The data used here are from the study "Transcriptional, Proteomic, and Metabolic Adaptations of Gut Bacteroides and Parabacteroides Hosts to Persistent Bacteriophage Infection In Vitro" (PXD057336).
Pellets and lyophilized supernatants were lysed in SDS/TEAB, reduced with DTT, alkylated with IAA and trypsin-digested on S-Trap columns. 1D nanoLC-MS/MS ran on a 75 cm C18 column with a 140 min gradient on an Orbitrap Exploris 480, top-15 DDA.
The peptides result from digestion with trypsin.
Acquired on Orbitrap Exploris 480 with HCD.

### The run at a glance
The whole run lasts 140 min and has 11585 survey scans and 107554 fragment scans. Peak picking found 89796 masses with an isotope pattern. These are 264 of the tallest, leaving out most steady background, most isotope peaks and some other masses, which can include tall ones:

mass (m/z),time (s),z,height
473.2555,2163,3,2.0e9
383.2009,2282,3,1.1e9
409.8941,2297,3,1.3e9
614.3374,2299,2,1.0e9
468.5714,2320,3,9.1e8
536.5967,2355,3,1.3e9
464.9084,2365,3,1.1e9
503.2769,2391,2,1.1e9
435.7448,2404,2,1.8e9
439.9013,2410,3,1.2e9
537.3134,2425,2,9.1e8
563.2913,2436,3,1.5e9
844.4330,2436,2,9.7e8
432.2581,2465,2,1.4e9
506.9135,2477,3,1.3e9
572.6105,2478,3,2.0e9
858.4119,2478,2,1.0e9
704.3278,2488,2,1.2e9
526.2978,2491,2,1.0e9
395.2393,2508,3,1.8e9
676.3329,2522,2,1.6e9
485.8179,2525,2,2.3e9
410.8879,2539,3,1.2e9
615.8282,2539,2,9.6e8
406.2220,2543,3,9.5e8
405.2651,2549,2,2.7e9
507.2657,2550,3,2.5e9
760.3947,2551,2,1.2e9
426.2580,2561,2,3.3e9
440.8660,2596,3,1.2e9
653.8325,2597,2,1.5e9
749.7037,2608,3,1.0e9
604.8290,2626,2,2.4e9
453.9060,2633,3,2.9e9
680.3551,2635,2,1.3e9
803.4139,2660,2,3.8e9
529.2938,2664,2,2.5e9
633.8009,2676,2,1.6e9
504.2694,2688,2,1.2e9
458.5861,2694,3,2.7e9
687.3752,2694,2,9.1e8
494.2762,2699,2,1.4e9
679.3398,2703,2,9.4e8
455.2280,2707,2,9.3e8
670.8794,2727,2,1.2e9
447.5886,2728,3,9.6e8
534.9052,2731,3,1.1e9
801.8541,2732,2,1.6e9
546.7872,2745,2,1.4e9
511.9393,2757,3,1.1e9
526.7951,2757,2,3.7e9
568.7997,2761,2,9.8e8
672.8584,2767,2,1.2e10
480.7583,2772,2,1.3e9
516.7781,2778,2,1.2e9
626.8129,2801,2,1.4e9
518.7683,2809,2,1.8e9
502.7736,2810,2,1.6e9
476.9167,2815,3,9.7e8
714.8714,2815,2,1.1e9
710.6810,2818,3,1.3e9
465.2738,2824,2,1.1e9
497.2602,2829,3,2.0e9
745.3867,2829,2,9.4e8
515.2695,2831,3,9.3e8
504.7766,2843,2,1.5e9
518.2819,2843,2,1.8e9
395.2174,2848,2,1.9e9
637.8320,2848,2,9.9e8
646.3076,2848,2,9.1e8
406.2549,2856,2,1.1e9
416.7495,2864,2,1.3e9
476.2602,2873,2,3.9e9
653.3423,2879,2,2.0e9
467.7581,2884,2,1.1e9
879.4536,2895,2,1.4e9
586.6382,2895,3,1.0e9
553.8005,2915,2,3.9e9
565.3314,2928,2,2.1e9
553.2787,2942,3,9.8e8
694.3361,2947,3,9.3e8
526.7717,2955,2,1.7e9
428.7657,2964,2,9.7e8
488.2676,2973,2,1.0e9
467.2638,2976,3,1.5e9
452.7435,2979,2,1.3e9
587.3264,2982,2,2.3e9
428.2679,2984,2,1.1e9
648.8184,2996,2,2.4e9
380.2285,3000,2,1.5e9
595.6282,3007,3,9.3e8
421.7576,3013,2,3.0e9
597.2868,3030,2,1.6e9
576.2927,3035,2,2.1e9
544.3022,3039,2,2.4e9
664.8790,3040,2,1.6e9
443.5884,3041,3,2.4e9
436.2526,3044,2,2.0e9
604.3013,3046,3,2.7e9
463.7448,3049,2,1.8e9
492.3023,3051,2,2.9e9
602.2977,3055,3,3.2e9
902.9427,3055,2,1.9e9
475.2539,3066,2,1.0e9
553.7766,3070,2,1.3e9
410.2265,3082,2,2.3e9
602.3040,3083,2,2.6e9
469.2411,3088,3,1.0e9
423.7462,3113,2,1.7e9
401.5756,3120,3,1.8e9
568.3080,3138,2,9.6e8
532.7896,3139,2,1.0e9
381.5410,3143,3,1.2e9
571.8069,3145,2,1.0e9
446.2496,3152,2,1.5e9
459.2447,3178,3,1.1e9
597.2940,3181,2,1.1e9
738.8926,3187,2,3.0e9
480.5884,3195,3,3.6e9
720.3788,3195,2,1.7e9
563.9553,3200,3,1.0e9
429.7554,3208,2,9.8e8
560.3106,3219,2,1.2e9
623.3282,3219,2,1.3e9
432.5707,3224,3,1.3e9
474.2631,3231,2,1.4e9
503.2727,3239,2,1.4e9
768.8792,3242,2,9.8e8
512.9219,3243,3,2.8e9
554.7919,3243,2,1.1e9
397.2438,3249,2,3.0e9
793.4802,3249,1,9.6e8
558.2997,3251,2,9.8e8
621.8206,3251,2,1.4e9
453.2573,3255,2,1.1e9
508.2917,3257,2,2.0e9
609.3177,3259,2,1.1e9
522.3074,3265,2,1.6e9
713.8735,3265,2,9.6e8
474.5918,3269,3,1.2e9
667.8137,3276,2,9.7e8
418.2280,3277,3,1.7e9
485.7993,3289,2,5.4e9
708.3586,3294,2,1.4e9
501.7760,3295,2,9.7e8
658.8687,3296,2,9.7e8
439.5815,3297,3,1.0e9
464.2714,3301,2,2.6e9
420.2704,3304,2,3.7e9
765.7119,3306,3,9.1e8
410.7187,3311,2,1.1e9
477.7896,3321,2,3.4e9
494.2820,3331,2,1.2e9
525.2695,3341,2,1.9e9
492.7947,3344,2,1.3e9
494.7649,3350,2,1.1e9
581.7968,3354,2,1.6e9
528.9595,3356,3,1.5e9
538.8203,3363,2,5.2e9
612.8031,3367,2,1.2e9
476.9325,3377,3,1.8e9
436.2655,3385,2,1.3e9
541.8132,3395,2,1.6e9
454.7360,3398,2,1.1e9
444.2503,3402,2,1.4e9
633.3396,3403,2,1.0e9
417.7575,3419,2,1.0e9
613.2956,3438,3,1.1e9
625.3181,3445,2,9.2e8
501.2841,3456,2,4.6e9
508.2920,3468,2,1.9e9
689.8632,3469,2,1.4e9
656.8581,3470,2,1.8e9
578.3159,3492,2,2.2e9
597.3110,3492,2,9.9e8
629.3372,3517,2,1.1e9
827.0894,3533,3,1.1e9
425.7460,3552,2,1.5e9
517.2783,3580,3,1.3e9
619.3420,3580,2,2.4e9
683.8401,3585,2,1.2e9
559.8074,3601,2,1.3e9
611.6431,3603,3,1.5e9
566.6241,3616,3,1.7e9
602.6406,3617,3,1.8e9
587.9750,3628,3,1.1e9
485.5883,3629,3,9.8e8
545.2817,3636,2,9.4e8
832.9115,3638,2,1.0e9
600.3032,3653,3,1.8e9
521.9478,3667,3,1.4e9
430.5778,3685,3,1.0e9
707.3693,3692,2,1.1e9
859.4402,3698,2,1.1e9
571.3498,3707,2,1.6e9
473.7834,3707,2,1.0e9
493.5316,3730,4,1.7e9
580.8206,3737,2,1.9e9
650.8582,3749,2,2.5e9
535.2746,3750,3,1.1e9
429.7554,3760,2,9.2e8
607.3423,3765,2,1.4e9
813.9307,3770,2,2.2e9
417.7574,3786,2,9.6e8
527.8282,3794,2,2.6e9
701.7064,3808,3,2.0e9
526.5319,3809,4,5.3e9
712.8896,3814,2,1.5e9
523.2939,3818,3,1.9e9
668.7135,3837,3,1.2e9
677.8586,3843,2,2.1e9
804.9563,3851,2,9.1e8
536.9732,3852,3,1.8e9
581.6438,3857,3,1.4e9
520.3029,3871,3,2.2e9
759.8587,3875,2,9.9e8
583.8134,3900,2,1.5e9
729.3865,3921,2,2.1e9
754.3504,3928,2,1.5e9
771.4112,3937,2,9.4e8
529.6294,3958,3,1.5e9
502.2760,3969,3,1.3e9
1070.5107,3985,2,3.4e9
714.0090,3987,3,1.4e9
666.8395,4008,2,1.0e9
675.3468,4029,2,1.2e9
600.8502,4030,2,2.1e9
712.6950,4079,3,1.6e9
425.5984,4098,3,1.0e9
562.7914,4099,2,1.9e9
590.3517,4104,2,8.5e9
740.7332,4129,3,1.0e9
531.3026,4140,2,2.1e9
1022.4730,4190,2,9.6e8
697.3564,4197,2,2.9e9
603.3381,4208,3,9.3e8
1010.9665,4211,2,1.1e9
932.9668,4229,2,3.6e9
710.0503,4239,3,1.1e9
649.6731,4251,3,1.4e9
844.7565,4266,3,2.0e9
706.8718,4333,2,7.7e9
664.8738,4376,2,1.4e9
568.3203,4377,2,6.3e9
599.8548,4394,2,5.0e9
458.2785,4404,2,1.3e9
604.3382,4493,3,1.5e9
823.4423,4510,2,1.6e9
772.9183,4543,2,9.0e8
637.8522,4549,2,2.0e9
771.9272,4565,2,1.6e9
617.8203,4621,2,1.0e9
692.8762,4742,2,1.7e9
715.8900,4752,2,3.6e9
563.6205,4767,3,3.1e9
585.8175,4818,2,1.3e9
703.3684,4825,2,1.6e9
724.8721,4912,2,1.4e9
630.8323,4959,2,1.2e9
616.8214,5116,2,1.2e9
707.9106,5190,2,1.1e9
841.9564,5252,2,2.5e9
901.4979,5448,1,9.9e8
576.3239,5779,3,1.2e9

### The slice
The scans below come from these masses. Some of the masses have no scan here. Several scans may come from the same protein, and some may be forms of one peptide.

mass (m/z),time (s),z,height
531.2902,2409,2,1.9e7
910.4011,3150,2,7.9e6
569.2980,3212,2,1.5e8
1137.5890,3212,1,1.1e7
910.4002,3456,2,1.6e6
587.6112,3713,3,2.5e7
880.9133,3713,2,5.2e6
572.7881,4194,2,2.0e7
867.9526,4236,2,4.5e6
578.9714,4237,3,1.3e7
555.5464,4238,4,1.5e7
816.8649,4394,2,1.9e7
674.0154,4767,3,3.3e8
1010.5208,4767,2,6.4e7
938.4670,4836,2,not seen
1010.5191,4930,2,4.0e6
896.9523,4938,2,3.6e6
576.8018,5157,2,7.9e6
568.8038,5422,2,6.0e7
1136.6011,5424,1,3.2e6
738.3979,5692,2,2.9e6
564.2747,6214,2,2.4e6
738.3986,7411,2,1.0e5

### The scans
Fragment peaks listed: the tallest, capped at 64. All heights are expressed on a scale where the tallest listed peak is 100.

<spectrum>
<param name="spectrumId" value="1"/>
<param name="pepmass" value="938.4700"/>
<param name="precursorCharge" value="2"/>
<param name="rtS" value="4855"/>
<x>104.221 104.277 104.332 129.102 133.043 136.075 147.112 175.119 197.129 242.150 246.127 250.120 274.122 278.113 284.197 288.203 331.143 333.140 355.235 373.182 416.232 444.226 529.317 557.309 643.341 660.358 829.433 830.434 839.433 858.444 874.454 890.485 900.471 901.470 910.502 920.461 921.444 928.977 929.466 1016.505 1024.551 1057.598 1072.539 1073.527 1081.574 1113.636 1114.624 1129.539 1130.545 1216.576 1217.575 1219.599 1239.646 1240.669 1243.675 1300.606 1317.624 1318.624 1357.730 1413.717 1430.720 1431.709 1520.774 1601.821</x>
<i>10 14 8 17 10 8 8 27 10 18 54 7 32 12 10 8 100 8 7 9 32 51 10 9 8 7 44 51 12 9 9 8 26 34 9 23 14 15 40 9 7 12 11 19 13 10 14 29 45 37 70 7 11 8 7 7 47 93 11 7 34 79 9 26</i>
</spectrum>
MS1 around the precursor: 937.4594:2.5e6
Assignments: none made
Peptide matches: unassigned
Some peaks fit a peptide that may have been co-isolated: C[+57.0215]IGILTSGGDAPGMNAAIR (2+, m/z 937.46): 175.119 y1, 274.122 b2, 288.203 y2, 331.143 b3, 444.226 b4, 557.309 b5, 829.433 y8, 900.471 y9, 1129.539 y12, 1216.576 y13, 1317.624 y14

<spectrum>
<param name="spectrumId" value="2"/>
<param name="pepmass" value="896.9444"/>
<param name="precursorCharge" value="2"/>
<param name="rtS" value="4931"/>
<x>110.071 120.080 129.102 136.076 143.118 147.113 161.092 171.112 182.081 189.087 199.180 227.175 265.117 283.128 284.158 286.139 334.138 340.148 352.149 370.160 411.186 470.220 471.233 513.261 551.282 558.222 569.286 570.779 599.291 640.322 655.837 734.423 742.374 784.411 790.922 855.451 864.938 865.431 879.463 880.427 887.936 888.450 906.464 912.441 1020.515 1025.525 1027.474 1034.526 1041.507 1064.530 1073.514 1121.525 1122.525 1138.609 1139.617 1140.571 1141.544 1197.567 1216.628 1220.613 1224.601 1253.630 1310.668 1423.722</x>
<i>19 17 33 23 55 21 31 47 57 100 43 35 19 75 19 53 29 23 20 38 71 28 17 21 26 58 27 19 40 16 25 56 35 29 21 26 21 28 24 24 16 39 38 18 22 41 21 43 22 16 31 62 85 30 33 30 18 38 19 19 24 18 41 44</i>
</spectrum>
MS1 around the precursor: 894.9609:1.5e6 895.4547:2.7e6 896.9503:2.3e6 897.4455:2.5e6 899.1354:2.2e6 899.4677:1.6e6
Assignments: 136.076 Imm-Y, 143.118 a2, 171.112 b2, 182.081 y1, 265.117 y2-18, 283.128 y2, 284.158 internal-PSV, 286.139 b3, 352.149 y3-18, 370.160 y3, 470.220 b5, 551.282 b6-18, 569.286 b6, 599.291 b12^2+, 640.322 b7, 655.837 b13^2+, 865.431 b9-18, 887.936 precursor-18^2+, 888.450 precursor-17^2+, 1197.567 b12, 1224.601 y11, 1310.668 b13, 1423.722 b14
Peptide matches:
1. AVDPSVADKANELISTY (prob. 99%)
Source protein: Uncharacterized protein (DWX27_04365, A0A412PGV5, Bacteroides intestinalis)

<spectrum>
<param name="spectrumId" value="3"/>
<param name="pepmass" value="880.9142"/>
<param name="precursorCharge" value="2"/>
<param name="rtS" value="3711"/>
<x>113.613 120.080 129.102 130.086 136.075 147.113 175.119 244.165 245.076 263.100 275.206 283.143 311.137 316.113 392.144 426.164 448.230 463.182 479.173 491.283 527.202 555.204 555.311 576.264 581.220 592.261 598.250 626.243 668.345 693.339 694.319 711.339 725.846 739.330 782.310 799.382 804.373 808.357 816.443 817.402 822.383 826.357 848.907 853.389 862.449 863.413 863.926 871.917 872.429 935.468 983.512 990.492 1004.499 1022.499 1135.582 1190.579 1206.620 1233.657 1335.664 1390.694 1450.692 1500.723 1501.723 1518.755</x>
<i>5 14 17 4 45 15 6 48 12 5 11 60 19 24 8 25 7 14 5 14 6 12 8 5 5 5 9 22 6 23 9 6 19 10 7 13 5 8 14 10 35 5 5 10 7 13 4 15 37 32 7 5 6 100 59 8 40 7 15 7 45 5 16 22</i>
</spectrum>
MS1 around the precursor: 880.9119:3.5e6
Assignments: 120.080 Imm-F, 129.102 y1-18, 130.086 y1-17, 136.075 Imm-Y, 147.113 y1, 245.076 internal-DE, 263.100 internal-FD, 275.206 y2, 283.143 a2, 311.137 b2, 316.113 internal-DEA, 392.144 internal-FDE, 426.164 b3, 463.182 internal-FDEA, 491.283 y4, 555.204 b4, 598.250 a5, 626.243 b5, 668.345 y12^2+, 693.339 y6, 725.846 y13^2+, 739.330 b6, 799.382 y14^2+, 804.373 y7-18, 808.357 b7-18, 822.383 y7, 826.357 b7, 871.917 precursor-18^2+, 935.468 y8, 1004.499 y9-18, 1022.499 y9, 1135.582 y10, 1206.620 y11, 1335.664 y12, 1450.692 y13
Peptide matches:
1. YFDEALSLESDSEKK (prob. 99%)
Source protein: Uncharacterized protein (DWX27_04365, A0A412PGV5, Bacteroides intestinalis)

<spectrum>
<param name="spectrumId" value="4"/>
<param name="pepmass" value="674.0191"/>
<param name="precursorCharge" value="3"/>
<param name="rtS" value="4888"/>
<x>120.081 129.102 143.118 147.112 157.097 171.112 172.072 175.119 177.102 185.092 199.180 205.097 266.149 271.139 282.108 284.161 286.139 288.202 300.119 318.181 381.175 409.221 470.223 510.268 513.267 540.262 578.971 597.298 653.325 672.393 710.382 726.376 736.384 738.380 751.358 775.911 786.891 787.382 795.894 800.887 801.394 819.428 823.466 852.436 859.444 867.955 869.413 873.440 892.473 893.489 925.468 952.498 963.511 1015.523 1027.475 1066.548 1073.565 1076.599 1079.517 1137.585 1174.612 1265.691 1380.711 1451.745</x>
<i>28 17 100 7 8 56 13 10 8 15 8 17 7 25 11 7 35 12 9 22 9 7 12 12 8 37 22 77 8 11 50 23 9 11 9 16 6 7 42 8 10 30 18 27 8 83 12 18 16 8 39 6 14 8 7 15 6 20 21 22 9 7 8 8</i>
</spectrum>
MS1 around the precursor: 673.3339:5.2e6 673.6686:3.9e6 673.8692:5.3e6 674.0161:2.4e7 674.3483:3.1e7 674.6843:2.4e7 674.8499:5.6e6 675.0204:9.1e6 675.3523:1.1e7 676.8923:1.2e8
Relative to scan 2, the neutral mass is about 227.16 Da heavier. Recurring here: that scan's b2, b3 and b5. Moved by the same mass: that scan's y11 to 1451.745 (y13 here).
Assignments: 143.118 a2, 157.097 internal-PS-28, 171.112 b2, 175.119 y1, 185.092 internal-PS, 266.149 internal-PSV-18, 282.108 internal-DPS-18, 284.161 internal-PSV, 286.139 b3, 300.119 internal-DPS, 409.221 y3, 470.223 b5, 510.268 y4, 578.971 y16^3+, 597.298 y5, 710.382 y6, 726.376 y13^2+, 775.911 y14^2+, 819.428 y15^2+, 823.466 y7, 859.444 y16-17^2+, 867.955 y16^2+, 925.468 y17^2+, 1066.548 y9, 1137.585 y10, 1265.691 y11, 1380.711 y12, 1451.745 y13
Peptide matches:
1. AVDPSVADKANELISTYAR (prob. 99%)
Source protein: Uncharacterized protein (DWX27_04365, A0A412PGV5, Bacteroides intestinalis)

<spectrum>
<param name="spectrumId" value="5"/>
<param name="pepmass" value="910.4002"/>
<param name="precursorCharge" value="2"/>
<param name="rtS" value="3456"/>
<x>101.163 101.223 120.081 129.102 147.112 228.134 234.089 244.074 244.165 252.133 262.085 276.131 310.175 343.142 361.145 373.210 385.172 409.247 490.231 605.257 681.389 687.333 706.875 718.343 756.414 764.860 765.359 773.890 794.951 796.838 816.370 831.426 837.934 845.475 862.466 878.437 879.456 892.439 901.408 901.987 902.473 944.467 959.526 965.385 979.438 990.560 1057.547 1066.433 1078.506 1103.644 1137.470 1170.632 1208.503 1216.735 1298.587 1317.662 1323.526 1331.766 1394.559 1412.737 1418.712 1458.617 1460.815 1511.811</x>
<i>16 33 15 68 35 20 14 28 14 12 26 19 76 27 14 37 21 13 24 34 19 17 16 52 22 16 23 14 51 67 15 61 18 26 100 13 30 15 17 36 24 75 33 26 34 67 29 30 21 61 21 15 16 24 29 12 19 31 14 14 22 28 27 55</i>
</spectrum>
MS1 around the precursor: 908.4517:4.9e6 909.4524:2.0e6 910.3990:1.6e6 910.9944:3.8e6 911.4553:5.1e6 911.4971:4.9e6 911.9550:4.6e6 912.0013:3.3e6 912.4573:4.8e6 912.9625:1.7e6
Assignments: 129.102 y1-18, 147.112 y1, 228.134 b2, 310.175 y2, 796.838 y15^2+, 965.385 y8, 1066.433 y9, 1137.470 y10, 1208.503 y11, 1323.526 y12, 1394.559 y13
Peptide matches:
1. INPTADAATGC[+57.0215]GYMSYK (prob. 60%)
2. INPTADAATGC[+57.0215]GYM[+15.9949]AYK (prob. 30%)
More than one peptide fits the precursor and some of the fragments.

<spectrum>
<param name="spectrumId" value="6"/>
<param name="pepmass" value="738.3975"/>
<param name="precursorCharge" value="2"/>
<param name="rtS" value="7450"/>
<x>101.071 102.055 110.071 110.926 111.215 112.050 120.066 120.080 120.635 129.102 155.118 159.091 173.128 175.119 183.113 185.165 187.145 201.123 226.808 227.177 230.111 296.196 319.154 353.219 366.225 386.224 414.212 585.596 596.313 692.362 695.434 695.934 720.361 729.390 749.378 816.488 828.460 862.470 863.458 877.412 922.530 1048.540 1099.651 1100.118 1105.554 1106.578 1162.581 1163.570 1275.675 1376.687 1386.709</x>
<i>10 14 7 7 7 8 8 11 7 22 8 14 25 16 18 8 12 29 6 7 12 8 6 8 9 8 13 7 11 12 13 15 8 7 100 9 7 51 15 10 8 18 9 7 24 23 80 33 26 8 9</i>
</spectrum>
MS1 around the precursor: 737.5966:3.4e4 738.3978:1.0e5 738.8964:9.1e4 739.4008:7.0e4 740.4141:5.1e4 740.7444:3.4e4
Assignments: 102.055 Imm-E, 159.091 Imm-W, 173.128 a2, 175.119 y1, 183.113 b2-18, 201.123 b2, 296.196 b3-18, 353.219 b4-18, 414.212 internal-IGGW, 596.313 b6-18, 692.362 y6, 729.390 precursor-18^2+, 749.378 y7, 862.470 y8, 1048.540 y9, 1105.554 y10, 1162.581 y11, 1275.675 y12
Peptide matches:
1. VTIGGWIGESTTVR (prob. 99%)
Source protein: Uncharacterized protein (DWX27_04365, A0A412PGV5, Bacteroides intestinalis)

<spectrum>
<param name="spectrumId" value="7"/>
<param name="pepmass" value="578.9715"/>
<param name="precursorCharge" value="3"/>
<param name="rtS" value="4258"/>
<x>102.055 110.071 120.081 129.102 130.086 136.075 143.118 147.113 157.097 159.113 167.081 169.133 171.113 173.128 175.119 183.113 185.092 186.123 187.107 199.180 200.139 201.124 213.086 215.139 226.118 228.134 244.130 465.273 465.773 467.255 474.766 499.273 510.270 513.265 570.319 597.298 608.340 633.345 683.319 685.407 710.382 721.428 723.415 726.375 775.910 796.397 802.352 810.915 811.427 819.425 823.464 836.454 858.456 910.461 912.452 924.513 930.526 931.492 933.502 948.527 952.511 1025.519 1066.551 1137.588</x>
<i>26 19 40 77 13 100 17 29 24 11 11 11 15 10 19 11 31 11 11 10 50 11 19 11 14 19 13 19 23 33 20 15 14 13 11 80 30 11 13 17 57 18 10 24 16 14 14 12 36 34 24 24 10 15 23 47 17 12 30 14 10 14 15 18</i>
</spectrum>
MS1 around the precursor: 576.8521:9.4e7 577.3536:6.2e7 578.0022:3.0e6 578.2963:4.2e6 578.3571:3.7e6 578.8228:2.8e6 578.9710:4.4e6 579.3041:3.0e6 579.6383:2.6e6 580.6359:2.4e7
Against scan 4, this peptide measures about 285.14 Da lighter. Recurring here: scan 4's y5, y6, y7, y9, y10, y13^2+, y14^2+ and y15^2+.
Assignments: 102.055 Imm-E, 136.075 Imm-Y, 157.097 a2, 167.081 b2-18, 175.119 y1, 185.092 b2, 510.270 y4, 513.265 b10^2+, 597.298 y5, 633.345 y11^2+, 710.382 y6, 726.375 y13^2+, 775.910 y14^2+, 810.915 y15-17^2+, 819.425 y15^2+, 823.464 y7, 952.511 y8, 1025.519 b10, 1066.551 y9, 1137.588 y10
Peptide matches:
1. PSVADKANELISTYAR (prob. 99%)
Source protein: Uncharacterized protein (DWX27_04365, A0A412PGV5, Bacteroides intestinalis)

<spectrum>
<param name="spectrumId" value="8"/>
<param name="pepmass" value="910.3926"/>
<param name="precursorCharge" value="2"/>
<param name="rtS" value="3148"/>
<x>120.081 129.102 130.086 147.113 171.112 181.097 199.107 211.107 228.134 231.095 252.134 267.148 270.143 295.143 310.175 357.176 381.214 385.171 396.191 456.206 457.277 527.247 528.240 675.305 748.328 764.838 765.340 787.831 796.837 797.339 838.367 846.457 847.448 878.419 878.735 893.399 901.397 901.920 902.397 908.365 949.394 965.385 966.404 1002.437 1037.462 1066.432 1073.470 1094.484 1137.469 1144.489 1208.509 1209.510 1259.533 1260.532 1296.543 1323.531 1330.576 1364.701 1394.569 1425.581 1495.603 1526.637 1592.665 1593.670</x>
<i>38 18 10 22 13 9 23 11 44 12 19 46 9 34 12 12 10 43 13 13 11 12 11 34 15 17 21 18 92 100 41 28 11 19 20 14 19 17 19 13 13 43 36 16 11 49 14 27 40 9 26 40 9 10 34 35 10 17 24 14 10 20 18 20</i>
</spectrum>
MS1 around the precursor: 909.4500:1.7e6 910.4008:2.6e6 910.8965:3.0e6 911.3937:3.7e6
Assignments: 129.102 y1-18, 130.086 y1-17, 147.113 y1, 211.107 b2-17, 228.134 b2, 252.134 internal-PTA-18, 270.143 internal-PTA, 310.175 y2, 381.214 y3, 385.171 internal-PTAD, 456.206 internal-PTADA, 527.247 internal-PTADAA, 748.328 y6, 764.838 y15-64^2+, 765.340 y15-64^2+ 13C, 787.831 y15-18^2+, 796.837 y15^2+, 797.339 y15^2+ 13C, 901.397 precursor-18^2+, 908.365 y7, 965.385 y8, 1002.437 y9-64, 1066.432 y9, 1073.470 y10-64, 1137.469 y10, 1208.509 y11, 1259.533 y12-64, 1260.532 y12-64 13C, 1323.531 y12, 1330.576 y13-64, 1394.569 y13, 1592.665 y15, 1593.670 y15 13C
Peptide matches:
1. INPTADAATGC[+57.0215]GYM[+15.9949]AYK (prob. 90%)
Source protein: Uncharacterized protein (DWX27_04365, A0A412PGV5, Bacteroides intestinalis)

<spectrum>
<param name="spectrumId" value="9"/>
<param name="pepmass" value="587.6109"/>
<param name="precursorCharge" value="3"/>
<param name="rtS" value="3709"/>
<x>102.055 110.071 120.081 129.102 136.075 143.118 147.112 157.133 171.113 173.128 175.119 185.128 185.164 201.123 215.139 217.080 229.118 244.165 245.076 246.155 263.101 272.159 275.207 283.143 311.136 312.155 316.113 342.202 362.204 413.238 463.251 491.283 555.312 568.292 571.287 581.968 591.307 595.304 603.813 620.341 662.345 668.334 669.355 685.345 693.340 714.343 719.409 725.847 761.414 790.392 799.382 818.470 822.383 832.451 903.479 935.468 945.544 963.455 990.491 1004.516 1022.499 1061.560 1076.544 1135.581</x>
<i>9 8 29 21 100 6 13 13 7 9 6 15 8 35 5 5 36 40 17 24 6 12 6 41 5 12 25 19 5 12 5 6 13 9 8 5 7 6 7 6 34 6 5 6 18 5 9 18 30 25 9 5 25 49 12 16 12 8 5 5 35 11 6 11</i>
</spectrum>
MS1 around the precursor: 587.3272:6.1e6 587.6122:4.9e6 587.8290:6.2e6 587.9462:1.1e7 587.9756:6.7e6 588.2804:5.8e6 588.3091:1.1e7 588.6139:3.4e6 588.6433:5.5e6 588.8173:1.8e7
The same neutral mass as scan 3, in a different charge state and at about the same time. Shared peaks include that scan's y6, y7, y8, y9, y10, y12^2+, y13^2+ and y14^2+.
Assignments: 102.055 Imm-E, 120.081 Imm-F, 129.102 y1-18, 136.075 Imm-Y, 147.112 y1, 272.159 internal-ALS, 275.207 y2, 283.143 a2, 311.136 b2, 316.113 internal-DEA, 491.283 y4, 568.292 y10^2+, 595.304 y11-17^2+, 603.813 y11^2+, 668.334 y12^2+, 693.340 y6, 725.847 y13^2+, 799.382 y14^2+, 822.383 y7, 935.468 y8, 1022.499 y9, 1135.581 y10
Peptide matches:
1. YFDEALSLESDSEKK (prob. 99%)
Source protein: Uncharacterized protein (DWX27_04365, A0A412PGV5, Bacteroides intestinalis)

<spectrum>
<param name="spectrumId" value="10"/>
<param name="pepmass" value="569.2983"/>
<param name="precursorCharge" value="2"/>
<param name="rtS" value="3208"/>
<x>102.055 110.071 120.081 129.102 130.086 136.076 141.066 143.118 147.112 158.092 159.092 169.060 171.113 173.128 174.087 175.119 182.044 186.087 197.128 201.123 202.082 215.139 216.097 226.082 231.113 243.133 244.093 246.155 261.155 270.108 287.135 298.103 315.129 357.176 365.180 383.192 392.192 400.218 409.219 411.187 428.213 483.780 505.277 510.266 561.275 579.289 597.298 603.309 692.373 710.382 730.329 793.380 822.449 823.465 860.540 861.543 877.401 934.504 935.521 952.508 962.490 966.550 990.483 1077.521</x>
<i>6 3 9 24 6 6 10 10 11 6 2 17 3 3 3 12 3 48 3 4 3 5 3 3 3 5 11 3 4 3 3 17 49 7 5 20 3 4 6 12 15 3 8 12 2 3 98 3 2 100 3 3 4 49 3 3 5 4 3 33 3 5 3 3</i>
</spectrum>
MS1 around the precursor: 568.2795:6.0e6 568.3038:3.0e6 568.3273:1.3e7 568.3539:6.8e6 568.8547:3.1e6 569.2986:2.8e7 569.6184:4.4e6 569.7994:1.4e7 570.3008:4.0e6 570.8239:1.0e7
Compared with scan 7, this peptide measures about 597.31 Da lighter. Recurring here: that scan's y1, y4, y5, y6, y7 and y8. Shifted by that mass: that scan's b10 to 428.213 (b4 here).
Assignments: 102.055 Imm-E, 136.076 Imm-Y, 158.092 a2, 169.060 b2-17, 173.128 internal-IS-28, 175.119 y1, 186.087 b2, 201.123 internal-IS, 215.139 internal-EL-28, 216.097 internal-NE-28, 226.082 internal-NE-18, 243.133 internal-EL, 244.093 internal-NE, 246.155 y2, 287.135 a3, 298.103 b3-17, 315.129 b3, 357.176 internal-NEL, 392.192 y3-17, 400.218 a4, 409.219 y3, 411.187 b4-17, 428.213 b4, 510.266 y4, 579.289 y5-18, 597.298 y5, 692.373 y6-18, 710.382 y6, 823.465 y7, 934.504 y8-18, 952.508 y8
Peptide matches:
1. ANELISTYAR (prob. 99%)
Source protein: Uncharacterized protein (DWX27_04365, A0A412PGV5, Bacteroides intestinalis)

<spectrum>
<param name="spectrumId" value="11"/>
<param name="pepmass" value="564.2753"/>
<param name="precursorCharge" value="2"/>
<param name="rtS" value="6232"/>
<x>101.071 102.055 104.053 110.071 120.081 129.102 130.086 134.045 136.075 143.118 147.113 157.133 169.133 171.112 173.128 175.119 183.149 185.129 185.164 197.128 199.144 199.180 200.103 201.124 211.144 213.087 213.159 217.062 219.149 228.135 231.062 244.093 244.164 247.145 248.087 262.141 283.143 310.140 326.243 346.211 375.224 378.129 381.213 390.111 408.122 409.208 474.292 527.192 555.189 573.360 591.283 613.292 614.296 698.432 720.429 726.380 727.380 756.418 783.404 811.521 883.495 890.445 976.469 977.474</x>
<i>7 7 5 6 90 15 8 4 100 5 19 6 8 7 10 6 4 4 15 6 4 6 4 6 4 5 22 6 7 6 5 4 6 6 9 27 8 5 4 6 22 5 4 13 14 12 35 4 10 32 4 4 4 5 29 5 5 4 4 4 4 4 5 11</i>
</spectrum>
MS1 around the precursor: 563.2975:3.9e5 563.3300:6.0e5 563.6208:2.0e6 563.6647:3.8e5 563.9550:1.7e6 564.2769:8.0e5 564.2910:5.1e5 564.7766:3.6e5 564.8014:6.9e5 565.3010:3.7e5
Assignments: 120.081 Imm-F, 129.102 y1-18, 130.086 y1-17, 136.075 Imm-Y, 147.113 y1, 185.164 internal-VI-28, 199.144 internal-VV, 213.159 internal-VI, 217.062 a2, 219.149 internal-FV-28, 247.145 internal-FV, 262.141 y2, 346.211 internal-FVV, 375.224 y3, 390.111 b3-18, 408.122 b3, 474.292 y4, 527.192 a4, 555.189 b4, 573.360 y5, 720.429 y6, 883.495 y7
Peptide matches:
1. C[+39.9949]TYFVVIDK (prob. 75%)
Source protein: Uncharacterized protein (DWX27_04365, A0A412PGV5, Bacteroides intestinalis), if the peptide is right

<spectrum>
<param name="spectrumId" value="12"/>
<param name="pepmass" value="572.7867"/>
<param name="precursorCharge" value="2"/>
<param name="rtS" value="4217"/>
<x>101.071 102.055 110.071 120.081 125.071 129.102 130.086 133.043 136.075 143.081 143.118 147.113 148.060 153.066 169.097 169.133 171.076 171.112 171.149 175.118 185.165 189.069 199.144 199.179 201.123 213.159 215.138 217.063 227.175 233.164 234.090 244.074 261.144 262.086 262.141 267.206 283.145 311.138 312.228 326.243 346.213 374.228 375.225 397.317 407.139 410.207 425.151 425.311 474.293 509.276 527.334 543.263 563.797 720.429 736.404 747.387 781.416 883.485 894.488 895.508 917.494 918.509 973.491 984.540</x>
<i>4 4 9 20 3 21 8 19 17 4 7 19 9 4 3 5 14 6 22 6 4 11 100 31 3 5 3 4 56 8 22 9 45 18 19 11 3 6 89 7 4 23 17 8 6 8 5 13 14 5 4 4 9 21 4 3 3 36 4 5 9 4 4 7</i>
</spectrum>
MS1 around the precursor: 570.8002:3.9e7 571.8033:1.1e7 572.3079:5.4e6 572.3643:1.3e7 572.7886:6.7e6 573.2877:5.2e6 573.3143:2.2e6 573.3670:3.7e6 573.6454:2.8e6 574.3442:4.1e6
Assignments: 120.081 Imm-F, 129.102 y1-18, 130.086 y1-17, 133.043 a1, 136.075 Imm-Y, 147.113 y1, 234.090 a2, 244.074 b2-18, 262.086 b2, 262.141 y2, 312.228 internal-VVI, 346.213 internal-FVV, 375.225 y3, 407.139 b3-18, 410.207 internal-YFV, 425.151 b3, 474.293 y4, 509.276 internal-YFVV, 720.429 y6, 883.485 y7, 984.540 y8
Peptide matches:
1. C[+57.0215]TYFVVIDK (prob. 99%)
Source protein: Uncharacterized protein (DWX27_04365, A0A412PGV5, Bacteroides intestinalis)

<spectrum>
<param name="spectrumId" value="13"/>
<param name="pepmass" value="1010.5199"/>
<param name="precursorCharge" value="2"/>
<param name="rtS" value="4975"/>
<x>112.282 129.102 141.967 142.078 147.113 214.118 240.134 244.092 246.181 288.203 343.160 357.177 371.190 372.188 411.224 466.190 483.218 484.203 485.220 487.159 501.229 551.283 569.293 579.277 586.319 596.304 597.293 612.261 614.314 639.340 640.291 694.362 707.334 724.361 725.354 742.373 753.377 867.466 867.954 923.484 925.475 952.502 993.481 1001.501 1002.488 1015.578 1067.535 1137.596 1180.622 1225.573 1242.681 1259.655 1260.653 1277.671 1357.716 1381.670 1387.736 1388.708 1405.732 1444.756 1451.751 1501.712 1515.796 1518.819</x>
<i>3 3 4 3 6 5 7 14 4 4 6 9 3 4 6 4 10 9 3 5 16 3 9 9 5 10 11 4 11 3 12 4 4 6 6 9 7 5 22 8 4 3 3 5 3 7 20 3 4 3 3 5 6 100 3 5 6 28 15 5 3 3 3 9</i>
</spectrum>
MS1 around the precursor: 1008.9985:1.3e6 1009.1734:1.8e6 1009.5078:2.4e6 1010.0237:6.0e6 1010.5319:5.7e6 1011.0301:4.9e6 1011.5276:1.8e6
Assignments: 129.102 y1-18, 147.113 y1, 214.118 internal-VN, 240.134 b3-18, 343.160 internal-VNE, 357.177 internal-NEI, 371.190 internal-EIQ, 372.188 b4, 411.224 y3, 483.218 b5-18, 484.203 b5-17, 501.229 b5, 586.319 a6, 596.304 b6-18, 597.293 b6-17, 614.314 b6, 639.340 y12^2+, 640.291 y5, 694.362 y13-18^2+, 724.361 b7-18, 742.373 b7, 753.377 y6, 923.484 y8, 952.502 b9, 993.481 y9-17, 1001.501 precursor-17^2+, 1067.535 y10, 1180.622 y11, 1259.655 y12-18, 1260.653 y12-17, 1277.671 y12, 1388.708 y13-17, 1405.732 y13, 1518.819 y14
Peptide matches:
1. GTVNEIQPLGSGLINDTYK selected as M+1 (prob. 90%)
Source protein: Aminoglycoside phosphotransferase family protein (DWZ32_09530, A0AB37M9Q6, Bacteroides intestinalis)
Apparently also in the isolation window: EGGNM[+15.9949]ASDNLSNLNELVVK (2+, m/z 1010.49): 244.092 b3, 246.181 y2, 1015.578 y9, 1444.756 y13, 1515.796 y14

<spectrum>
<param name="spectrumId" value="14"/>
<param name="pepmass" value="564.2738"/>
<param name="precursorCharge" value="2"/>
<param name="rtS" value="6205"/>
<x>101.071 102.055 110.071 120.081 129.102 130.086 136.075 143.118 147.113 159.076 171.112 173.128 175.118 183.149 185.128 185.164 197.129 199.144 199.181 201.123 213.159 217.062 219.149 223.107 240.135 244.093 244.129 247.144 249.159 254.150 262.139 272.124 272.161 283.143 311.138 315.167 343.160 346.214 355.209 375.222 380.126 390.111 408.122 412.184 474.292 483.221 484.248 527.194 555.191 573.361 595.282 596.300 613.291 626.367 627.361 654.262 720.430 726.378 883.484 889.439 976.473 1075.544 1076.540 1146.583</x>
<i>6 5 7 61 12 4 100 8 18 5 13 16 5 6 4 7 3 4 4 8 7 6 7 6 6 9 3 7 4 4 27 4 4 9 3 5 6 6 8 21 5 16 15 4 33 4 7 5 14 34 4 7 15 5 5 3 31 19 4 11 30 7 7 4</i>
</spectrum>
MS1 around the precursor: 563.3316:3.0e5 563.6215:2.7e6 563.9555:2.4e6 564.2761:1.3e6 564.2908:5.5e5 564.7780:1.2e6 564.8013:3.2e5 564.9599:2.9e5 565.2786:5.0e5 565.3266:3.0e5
Against scan 12, this peptide measures about 17.03 Da lighter. The peaks in common include that scan's y1, y2, y3, y4, y6 and y7. Moved by the same mass: that scan's b3 to 408.122.
Assignments: 120.081 Imm-F, 129.102 y1-18, 130.086 y1-17, 136.075 Imm-Y, 147.113 y1, 185.164 internal-VI-28, 199.144 internal-VV, 213.159 internal-VI, 217.062 a2, 219.149 internal-FV-28, 244.129 y2-18, 247.144 internal-FV, 262.139 y2, 283.143 internal-YF-28, 311.138 internal-YF, 346.214 internal-FVV, 375.222 y3, 380.126 a3, 390.111 b3-18, 408.122 b3, 412.184 internal-TYF, 474.292 y4, 527.194 a4, 555.191 b4, 573.361 y5, 654.262 b5, 720.430 y6, 883.484 y7
Peptide matches:
1. C[+39.9949]TYFVVIDK (prob. 75%)
Source protein: Uncharacterized protein (DWX27_04365, A0A412PGV5, Bacteroides intestinalis), if the peptide is right

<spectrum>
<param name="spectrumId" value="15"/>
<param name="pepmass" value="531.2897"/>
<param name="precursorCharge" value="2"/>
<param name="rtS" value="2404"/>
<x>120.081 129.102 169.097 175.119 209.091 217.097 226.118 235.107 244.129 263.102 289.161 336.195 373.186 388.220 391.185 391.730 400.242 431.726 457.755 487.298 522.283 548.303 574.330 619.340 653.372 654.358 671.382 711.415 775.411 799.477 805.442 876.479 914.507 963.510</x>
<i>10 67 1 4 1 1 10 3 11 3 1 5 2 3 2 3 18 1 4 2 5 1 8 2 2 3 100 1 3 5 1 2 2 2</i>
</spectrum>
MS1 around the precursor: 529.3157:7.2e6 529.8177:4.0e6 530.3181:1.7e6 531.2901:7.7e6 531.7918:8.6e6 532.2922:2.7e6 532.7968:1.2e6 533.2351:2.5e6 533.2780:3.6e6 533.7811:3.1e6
Assignments: none made
Peptide matches: unknown
Some peaks fit a peptide that may have been co-isolated: VSASVAGSGSIK (2+, m/z 531.79): 548.303 y6, 619.340 y7, 805.442 y9, 876.479 y10, 963.510 y11

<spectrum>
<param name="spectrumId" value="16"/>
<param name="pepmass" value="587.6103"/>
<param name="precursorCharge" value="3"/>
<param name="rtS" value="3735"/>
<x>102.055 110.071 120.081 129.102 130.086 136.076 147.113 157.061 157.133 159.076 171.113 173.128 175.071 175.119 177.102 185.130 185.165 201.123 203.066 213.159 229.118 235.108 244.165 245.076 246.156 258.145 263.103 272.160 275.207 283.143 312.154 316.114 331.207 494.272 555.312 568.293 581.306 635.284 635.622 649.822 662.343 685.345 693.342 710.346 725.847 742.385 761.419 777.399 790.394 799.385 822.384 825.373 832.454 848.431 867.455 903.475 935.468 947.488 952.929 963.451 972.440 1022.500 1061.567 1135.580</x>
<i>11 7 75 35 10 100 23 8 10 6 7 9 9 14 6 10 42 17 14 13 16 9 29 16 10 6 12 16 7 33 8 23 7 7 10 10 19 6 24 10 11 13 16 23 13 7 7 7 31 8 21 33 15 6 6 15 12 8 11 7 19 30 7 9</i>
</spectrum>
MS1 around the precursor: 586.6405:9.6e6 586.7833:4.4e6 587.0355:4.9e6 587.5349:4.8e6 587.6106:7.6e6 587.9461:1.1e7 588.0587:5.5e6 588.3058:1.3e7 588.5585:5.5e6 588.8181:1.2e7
Same precursor as scan 9 and at about the same time. The peaks in common include scan 9's y6, y7, y8, y9, y10, y10^2+, y13^2+ and y14^2+.
Assignments: 102.055 Imm-E, 120.081 Imm-F, 129.102 y1-18, 130.086 y1-17, 136.076 Imm-Y, 147.113 y1, 272.160 internal-ALS, 275.207 y2, 283.143 a2, 316.114 internal-DEA, 568.293 y10^2+, 693.342 y6, 725.847 y13^2+, 799.385 y14^2+, 822.384 y7, 935.468 y8, 1022.500 y9, 1135.580 y10
Peptide matches:
1. YFDEALSLESDSEKK (prob. 99%)
Source protein: Uncharacterized protein (DWX27_04365, A0A412PGV5, Bacteroides intestinalis)

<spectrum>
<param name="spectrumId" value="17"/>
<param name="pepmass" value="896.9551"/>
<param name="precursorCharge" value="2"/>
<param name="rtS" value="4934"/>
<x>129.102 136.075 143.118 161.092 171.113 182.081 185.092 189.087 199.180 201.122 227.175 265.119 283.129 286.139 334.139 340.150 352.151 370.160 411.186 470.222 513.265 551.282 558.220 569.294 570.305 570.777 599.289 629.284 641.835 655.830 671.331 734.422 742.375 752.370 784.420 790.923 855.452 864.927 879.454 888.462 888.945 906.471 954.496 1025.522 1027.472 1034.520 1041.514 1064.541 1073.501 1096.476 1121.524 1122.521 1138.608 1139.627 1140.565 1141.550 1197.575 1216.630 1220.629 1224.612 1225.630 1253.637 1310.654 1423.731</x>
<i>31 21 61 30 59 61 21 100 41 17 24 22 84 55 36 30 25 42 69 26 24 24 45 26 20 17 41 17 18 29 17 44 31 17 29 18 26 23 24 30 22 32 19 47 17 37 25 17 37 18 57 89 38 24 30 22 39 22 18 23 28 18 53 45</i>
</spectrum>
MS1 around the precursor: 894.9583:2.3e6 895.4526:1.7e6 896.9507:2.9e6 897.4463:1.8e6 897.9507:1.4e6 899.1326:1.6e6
Same precursor as scan 2 and at about the same time. Recurring here: scan 2's b12^2+, b13, b13^2+, b14, y1, y2, y3 and y11.
Assignments: 136.075 Imm-Y, 143.118 a2, 171.113 b2, 182.081 y1, 265.119 y2-18, 283.129 y2, 286.139 b3, 352.151 y3-18, 370.160 y3, 470.222 b5, 551.282 b6-18, 569.294 b6, 599.289 b12^2+, 655.830 b13^2+, 954.496 b10, 1197.575 b12, 1224.612 y11, 1310.654 b13, 1423.731 b14
Peptide matches:
1. AVDPSVADKANELISTY (prob. 99%)
Source protein: Uncharacterized protein (DWX27_04365, A0A412PGV5, Bacteroides intestinalis)

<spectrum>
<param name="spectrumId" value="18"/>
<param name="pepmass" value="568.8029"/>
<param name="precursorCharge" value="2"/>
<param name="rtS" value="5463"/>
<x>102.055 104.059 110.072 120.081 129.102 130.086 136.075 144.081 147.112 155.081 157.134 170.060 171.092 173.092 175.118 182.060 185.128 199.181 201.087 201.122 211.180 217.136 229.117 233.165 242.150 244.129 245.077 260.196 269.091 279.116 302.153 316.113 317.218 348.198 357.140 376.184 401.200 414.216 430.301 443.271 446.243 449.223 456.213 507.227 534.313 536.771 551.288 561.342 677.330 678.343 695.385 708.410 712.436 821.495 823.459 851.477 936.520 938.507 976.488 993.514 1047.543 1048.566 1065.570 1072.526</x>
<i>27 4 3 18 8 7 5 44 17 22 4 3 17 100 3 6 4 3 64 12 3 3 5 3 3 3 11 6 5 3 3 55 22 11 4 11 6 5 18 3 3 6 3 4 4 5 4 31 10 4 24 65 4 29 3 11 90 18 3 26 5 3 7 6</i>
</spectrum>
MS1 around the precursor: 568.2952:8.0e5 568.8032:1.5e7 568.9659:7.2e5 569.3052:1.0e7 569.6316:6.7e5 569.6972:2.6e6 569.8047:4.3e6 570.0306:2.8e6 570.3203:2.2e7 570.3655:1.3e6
Assignments: 102.055 Imm-E, 120.081 Imm-F, 129.102 y1-18, 130.086 y1-17, 147.112 y1, 173.092 a2, 201.087 b2, 201.122 internal-DL-28, 229.117 internal-DL, 245.077 internal-ED, 260.196 y2, 279.116 internal-FM, 302.153 internal-MLG, 316.113 b3, 317.218 y3, 376.184 internal-DLF, 430.301 y4, 449.223 internal-FMLG, 507.227 internal-DLFM, 561.342 y5, 708.410 y6, 821.495 y7, 936.520 y8, 1047.543 y9-18, 1065.570 y9
Peptide matches:
1. AEDLFMLGIK (prob. 99%)
Source protein: Uncharacterized protein (DWX27_04365, A0A412PGV5, Bacteroides intestinalis)

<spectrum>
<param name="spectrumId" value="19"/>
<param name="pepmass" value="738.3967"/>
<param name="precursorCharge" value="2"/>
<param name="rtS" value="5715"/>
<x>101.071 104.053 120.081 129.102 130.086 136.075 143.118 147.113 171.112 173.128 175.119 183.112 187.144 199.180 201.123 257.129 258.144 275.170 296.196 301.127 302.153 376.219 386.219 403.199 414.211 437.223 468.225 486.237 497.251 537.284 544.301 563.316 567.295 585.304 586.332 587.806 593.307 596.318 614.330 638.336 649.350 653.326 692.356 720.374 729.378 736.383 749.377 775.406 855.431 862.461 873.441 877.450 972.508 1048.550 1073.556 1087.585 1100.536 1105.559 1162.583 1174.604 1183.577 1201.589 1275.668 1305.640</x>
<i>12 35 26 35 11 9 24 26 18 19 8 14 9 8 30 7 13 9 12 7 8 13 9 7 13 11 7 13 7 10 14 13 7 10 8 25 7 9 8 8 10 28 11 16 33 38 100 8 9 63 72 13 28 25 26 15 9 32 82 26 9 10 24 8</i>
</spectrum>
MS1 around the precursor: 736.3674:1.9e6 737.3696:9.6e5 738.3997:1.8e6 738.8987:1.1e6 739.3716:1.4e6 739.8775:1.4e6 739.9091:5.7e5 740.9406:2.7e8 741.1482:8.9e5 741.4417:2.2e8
The same precursor as scan 6, but 29 min earlier. The peaks in common include scan 6's y1, y6, y7, y8, y9, y10, y11 and y12.
Assignments: 173.128 a2, 175.119 y1, 183.112 b2-18, 201.123 b2, 296.196 b3-18, 301.127 internal-GGW, 414.211 internal-IGGW, 486.237 internal-WIGE, 563.316 y5, 586.332 a6, 596.318 b6-18, 614.330 b6, 638.336 y12^2+, 692.356 y6, 749.377 y7, 862.461 y8, 1048.550 y9, 1105.559 y10, 1162.583 y11, 1275.668 y12
Peptide matches:
1. VTIGGWIGESTTVR (prob. 99%)
Source protein: Uncharacterized protein (DWX27_04365, A0A412PGV5, Bacteroides intestinalis)

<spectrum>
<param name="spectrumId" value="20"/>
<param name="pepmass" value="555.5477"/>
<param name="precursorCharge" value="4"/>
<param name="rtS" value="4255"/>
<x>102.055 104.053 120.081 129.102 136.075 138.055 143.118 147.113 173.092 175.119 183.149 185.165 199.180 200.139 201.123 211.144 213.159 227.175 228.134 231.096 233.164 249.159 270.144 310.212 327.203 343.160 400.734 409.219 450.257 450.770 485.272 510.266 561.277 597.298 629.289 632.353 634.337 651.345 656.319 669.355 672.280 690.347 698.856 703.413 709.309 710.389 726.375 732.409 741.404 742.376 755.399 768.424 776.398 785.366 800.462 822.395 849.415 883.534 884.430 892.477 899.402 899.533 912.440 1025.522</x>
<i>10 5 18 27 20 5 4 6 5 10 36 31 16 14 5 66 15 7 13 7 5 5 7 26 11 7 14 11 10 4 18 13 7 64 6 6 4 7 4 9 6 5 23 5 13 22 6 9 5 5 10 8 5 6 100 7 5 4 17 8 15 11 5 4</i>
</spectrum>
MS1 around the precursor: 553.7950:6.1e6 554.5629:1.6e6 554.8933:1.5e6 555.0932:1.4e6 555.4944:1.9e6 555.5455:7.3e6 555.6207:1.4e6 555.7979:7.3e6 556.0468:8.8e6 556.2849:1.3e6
Against scan 4, the neutral mass is about 199.13 Da heavier. The peaks in common include that scan's y1, y3, y4, y5, y6 and y13^2+. Moved by the same mass: scan 4's b3 to 485.272 (b5 here), b5 to 669.355 (b7 here).
Assignments: 102.055 Imm-E, 136.075 Imm-Y, 175.119 y1, 200.139 b2, 409.219 y3, 485.272 b5, 510.266 y4, 597.298 y5, 634.337 b13^2+, 651.345 b7-18, 669.355 b7, 690.347 b14-17^2+, 698.856 b14^2+, 710.389 y6, 726.375 y13^2+, 755.399 b15^2+, 768.424 b8
Peptide matches:
1. AKAVDPSVADKANELISTYAR (prob. 99%)
Source protein: Uncharacterized protein (DWX27_04365, A0A412PGV5, Bacteroides intestinalis)

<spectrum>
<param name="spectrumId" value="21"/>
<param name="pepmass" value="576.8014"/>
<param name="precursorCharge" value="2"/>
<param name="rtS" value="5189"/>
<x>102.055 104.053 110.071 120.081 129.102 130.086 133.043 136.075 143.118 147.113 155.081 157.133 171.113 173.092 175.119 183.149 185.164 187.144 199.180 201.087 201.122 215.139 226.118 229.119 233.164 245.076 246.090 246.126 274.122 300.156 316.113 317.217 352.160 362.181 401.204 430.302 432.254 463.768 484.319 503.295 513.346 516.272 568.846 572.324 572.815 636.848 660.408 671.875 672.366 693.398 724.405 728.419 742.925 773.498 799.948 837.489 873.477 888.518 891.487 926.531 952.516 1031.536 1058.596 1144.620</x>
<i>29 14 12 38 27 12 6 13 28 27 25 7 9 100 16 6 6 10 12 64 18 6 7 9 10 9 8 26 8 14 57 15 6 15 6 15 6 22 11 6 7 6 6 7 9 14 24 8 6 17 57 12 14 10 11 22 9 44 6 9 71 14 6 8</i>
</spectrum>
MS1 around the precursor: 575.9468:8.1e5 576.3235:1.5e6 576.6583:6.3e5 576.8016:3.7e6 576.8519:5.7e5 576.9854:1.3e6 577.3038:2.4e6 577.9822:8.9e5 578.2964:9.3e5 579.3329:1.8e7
Against scan 18, the neutral mass is about 16.00 Da heavier. Recurring here: that scan's b2, b3, y1, y3 and y4. Shifted by that mass: that scan's y6 to 724.405, y7 to 837.489, y8 to 952.516.
Assignments: 102.055 Imm-E, 104.053 Imm-M, 120.081 Imm-F, 129.102 y1-18, 130.086 y1-17, 143.118 internal-LG-28, 147.113 y1, 171.113 internal-LG, 173.092 a2, 201.087 b2, 201.122 internal-DL-28, 229.119 internal-DL, 245.076 internal-ED, 316.113 b3, 317.217 y3, 430.302 y4, 660.408 y6-64, 724.405 y6, 837.489 y7, 888.518 y8-64, 952.516 y8
Peptide matches:
1. AEDLFM[+15.9949]LGIK (prob. 99%)
Source protein: Uncharacterized protein (DWX27_04365, A0A412PGV5, Bacteroides intestinalis)

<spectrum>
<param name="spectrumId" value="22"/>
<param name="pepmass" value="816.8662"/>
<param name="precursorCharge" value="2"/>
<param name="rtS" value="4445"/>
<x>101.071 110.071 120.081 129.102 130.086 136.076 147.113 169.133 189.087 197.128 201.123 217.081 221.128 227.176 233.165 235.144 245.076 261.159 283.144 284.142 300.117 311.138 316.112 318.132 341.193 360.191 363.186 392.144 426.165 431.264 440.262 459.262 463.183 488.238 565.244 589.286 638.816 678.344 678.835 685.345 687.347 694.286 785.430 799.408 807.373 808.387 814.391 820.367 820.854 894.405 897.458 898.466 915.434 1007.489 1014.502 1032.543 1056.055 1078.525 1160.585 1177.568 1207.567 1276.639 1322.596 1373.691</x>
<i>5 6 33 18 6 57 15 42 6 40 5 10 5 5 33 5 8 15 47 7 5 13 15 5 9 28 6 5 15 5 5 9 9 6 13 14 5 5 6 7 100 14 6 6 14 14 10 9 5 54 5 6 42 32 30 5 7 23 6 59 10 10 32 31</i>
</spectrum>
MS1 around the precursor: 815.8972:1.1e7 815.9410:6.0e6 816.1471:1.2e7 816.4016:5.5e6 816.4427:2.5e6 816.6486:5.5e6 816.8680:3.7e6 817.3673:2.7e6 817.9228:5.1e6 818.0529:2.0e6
Relative to scan 16, the neutral mass is about 128.09 Da lighter. Recurring here: that scan's y1. Moved by the same mass: that scan's y6 to 565.244 (y5 here), y7 to 694.286 (y6 here), y8 to 807.373 (y7 here), y9 to 894.405 (y8 here), y10 to 1007.489 (y9 here).
Assignments: 120.081 Imm-F, 129.102 y1-18, 130.086 y1-17, 136.076 Imm-Y, 147.113 y1, 283.144 a2, 311.138 b2, 316.112 internal-DEA, 363.186 y3, 392.144 internal-FDE, 426.165 b3, 463.183 internal-FDEA, 565.244 y5, 694.286 y6, 807.373 y7, 894.405 y8, 1007.489 y9, 1078.525 y10, 1207.567 y11, 1322.596 y12
Peptide matches:
1. YFDEALSLESDSEK (prob. 99%)
Source protein: Uncharacterized protein (DWX27_04365, A0A412PGV5, Bacteroides intestinalis)
Apparently also in the isolation window: FIPVYVTENMVGHK (2+, m/z 817.42): 261.159 b2, 341.193 y3, 440.262 y4, 685.345 y6, 814.391 y7, 915.434 y8, 1014.502 y9, 1177.568 y10, 1276.639 y11, 1373.691 y12

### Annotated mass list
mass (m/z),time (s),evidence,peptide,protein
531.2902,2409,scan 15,unassigned,-
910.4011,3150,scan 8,INPTADAATGC[+57.0215]GYM[+15.9949]AYK,Uncharacterized protein (A0A412PGV5)
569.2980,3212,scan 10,ANELISTYAR,Uncharacterized protein (A0A412PGV5)
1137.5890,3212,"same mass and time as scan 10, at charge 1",ANELISTYAR,Uncharacterized protein (A0A412PGV5)
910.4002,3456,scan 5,INPTADAATGC[+57.0215]GYMSYK (uncertain),-
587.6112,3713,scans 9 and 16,YFDEALSLESDSEKK,Uncharacterized protein (A0A412PGV5)
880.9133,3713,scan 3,YFDEALSLESDSEKK,Uncharacterized protein (A0A412PGV5)
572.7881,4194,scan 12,C[+57.0215]TYFVVIDK,Uncharacterized protein (A0A412PGV5)
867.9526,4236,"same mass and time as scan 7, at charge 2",PSVADKANELISTYAR,Uncharacterized protein (A0A412PGV5)
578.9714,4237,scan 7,PSVADKANELISTYAR,Uncharacterized protein (A0A412PGV5)
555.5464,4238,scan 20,AKAVDPSVADKANELISTYAR,Uncharacterized protein (A0A412PGV5)
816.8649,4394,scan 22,YFDEALSLESDSEK,Uncharacterized protein (A0A412PGV5)
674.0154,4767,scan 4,AVDPSVADKANELISTYAR,Uncharacterized protein (A0A412PGV5)
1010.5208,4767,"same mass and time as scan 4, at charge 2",AVDPSVADKANELISTYAR,Uncharacterized protein (A0A412PGV5)
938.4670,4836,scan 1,unassigned,-
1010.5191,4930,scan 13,GTVNEIQPLGSGLINDTYK selected as M+1,Aminoglycoside phosphotransferase family protein (A0AB37M9Q6)
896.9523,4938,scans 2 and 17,AVDPSVADKANELISTY,Uncharacterized protein (A0A412PGV5)
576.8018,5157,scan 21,AEDLFM[+15.9949]LGIK,Uncharacterized protein (A0A412PGV5)
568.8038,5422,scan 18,AEDLFMLGIK,Uncharacterized protein (A0A412PGV5)
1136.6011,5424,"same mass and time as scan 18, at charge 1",AEDLFMLGIK,Uncharacterized protein (A0A412PGV5)
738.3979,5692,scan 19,VTIGGWIGESTTVR,Uncharacterized protein (A0A412PGV5)
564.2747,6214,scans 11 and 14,C[+39.9949]TYFVVIDK (uncertain),"Uncharacterized protein (A0A412PGV5), if the peptide is right"
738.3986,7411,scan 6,VTIGGWIGESTTVR,Uncharacterized protein (A0A412PGV5)

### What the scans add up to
- Scans 2, 3, 4, 6, 7, 8, 9, 10, 12, 16, 17, 18, 19, 20, 21 and 22: 11 peptides of Uncharacterized protein (DWX27_04365, A0A412PGV5, Bacteroides intestinalis). These scans cover residues 277-293, 303-317, 377-385, 389-409, 414-423 and 428-441 of its 441 residues. Scans 11 and 14 may belong here too.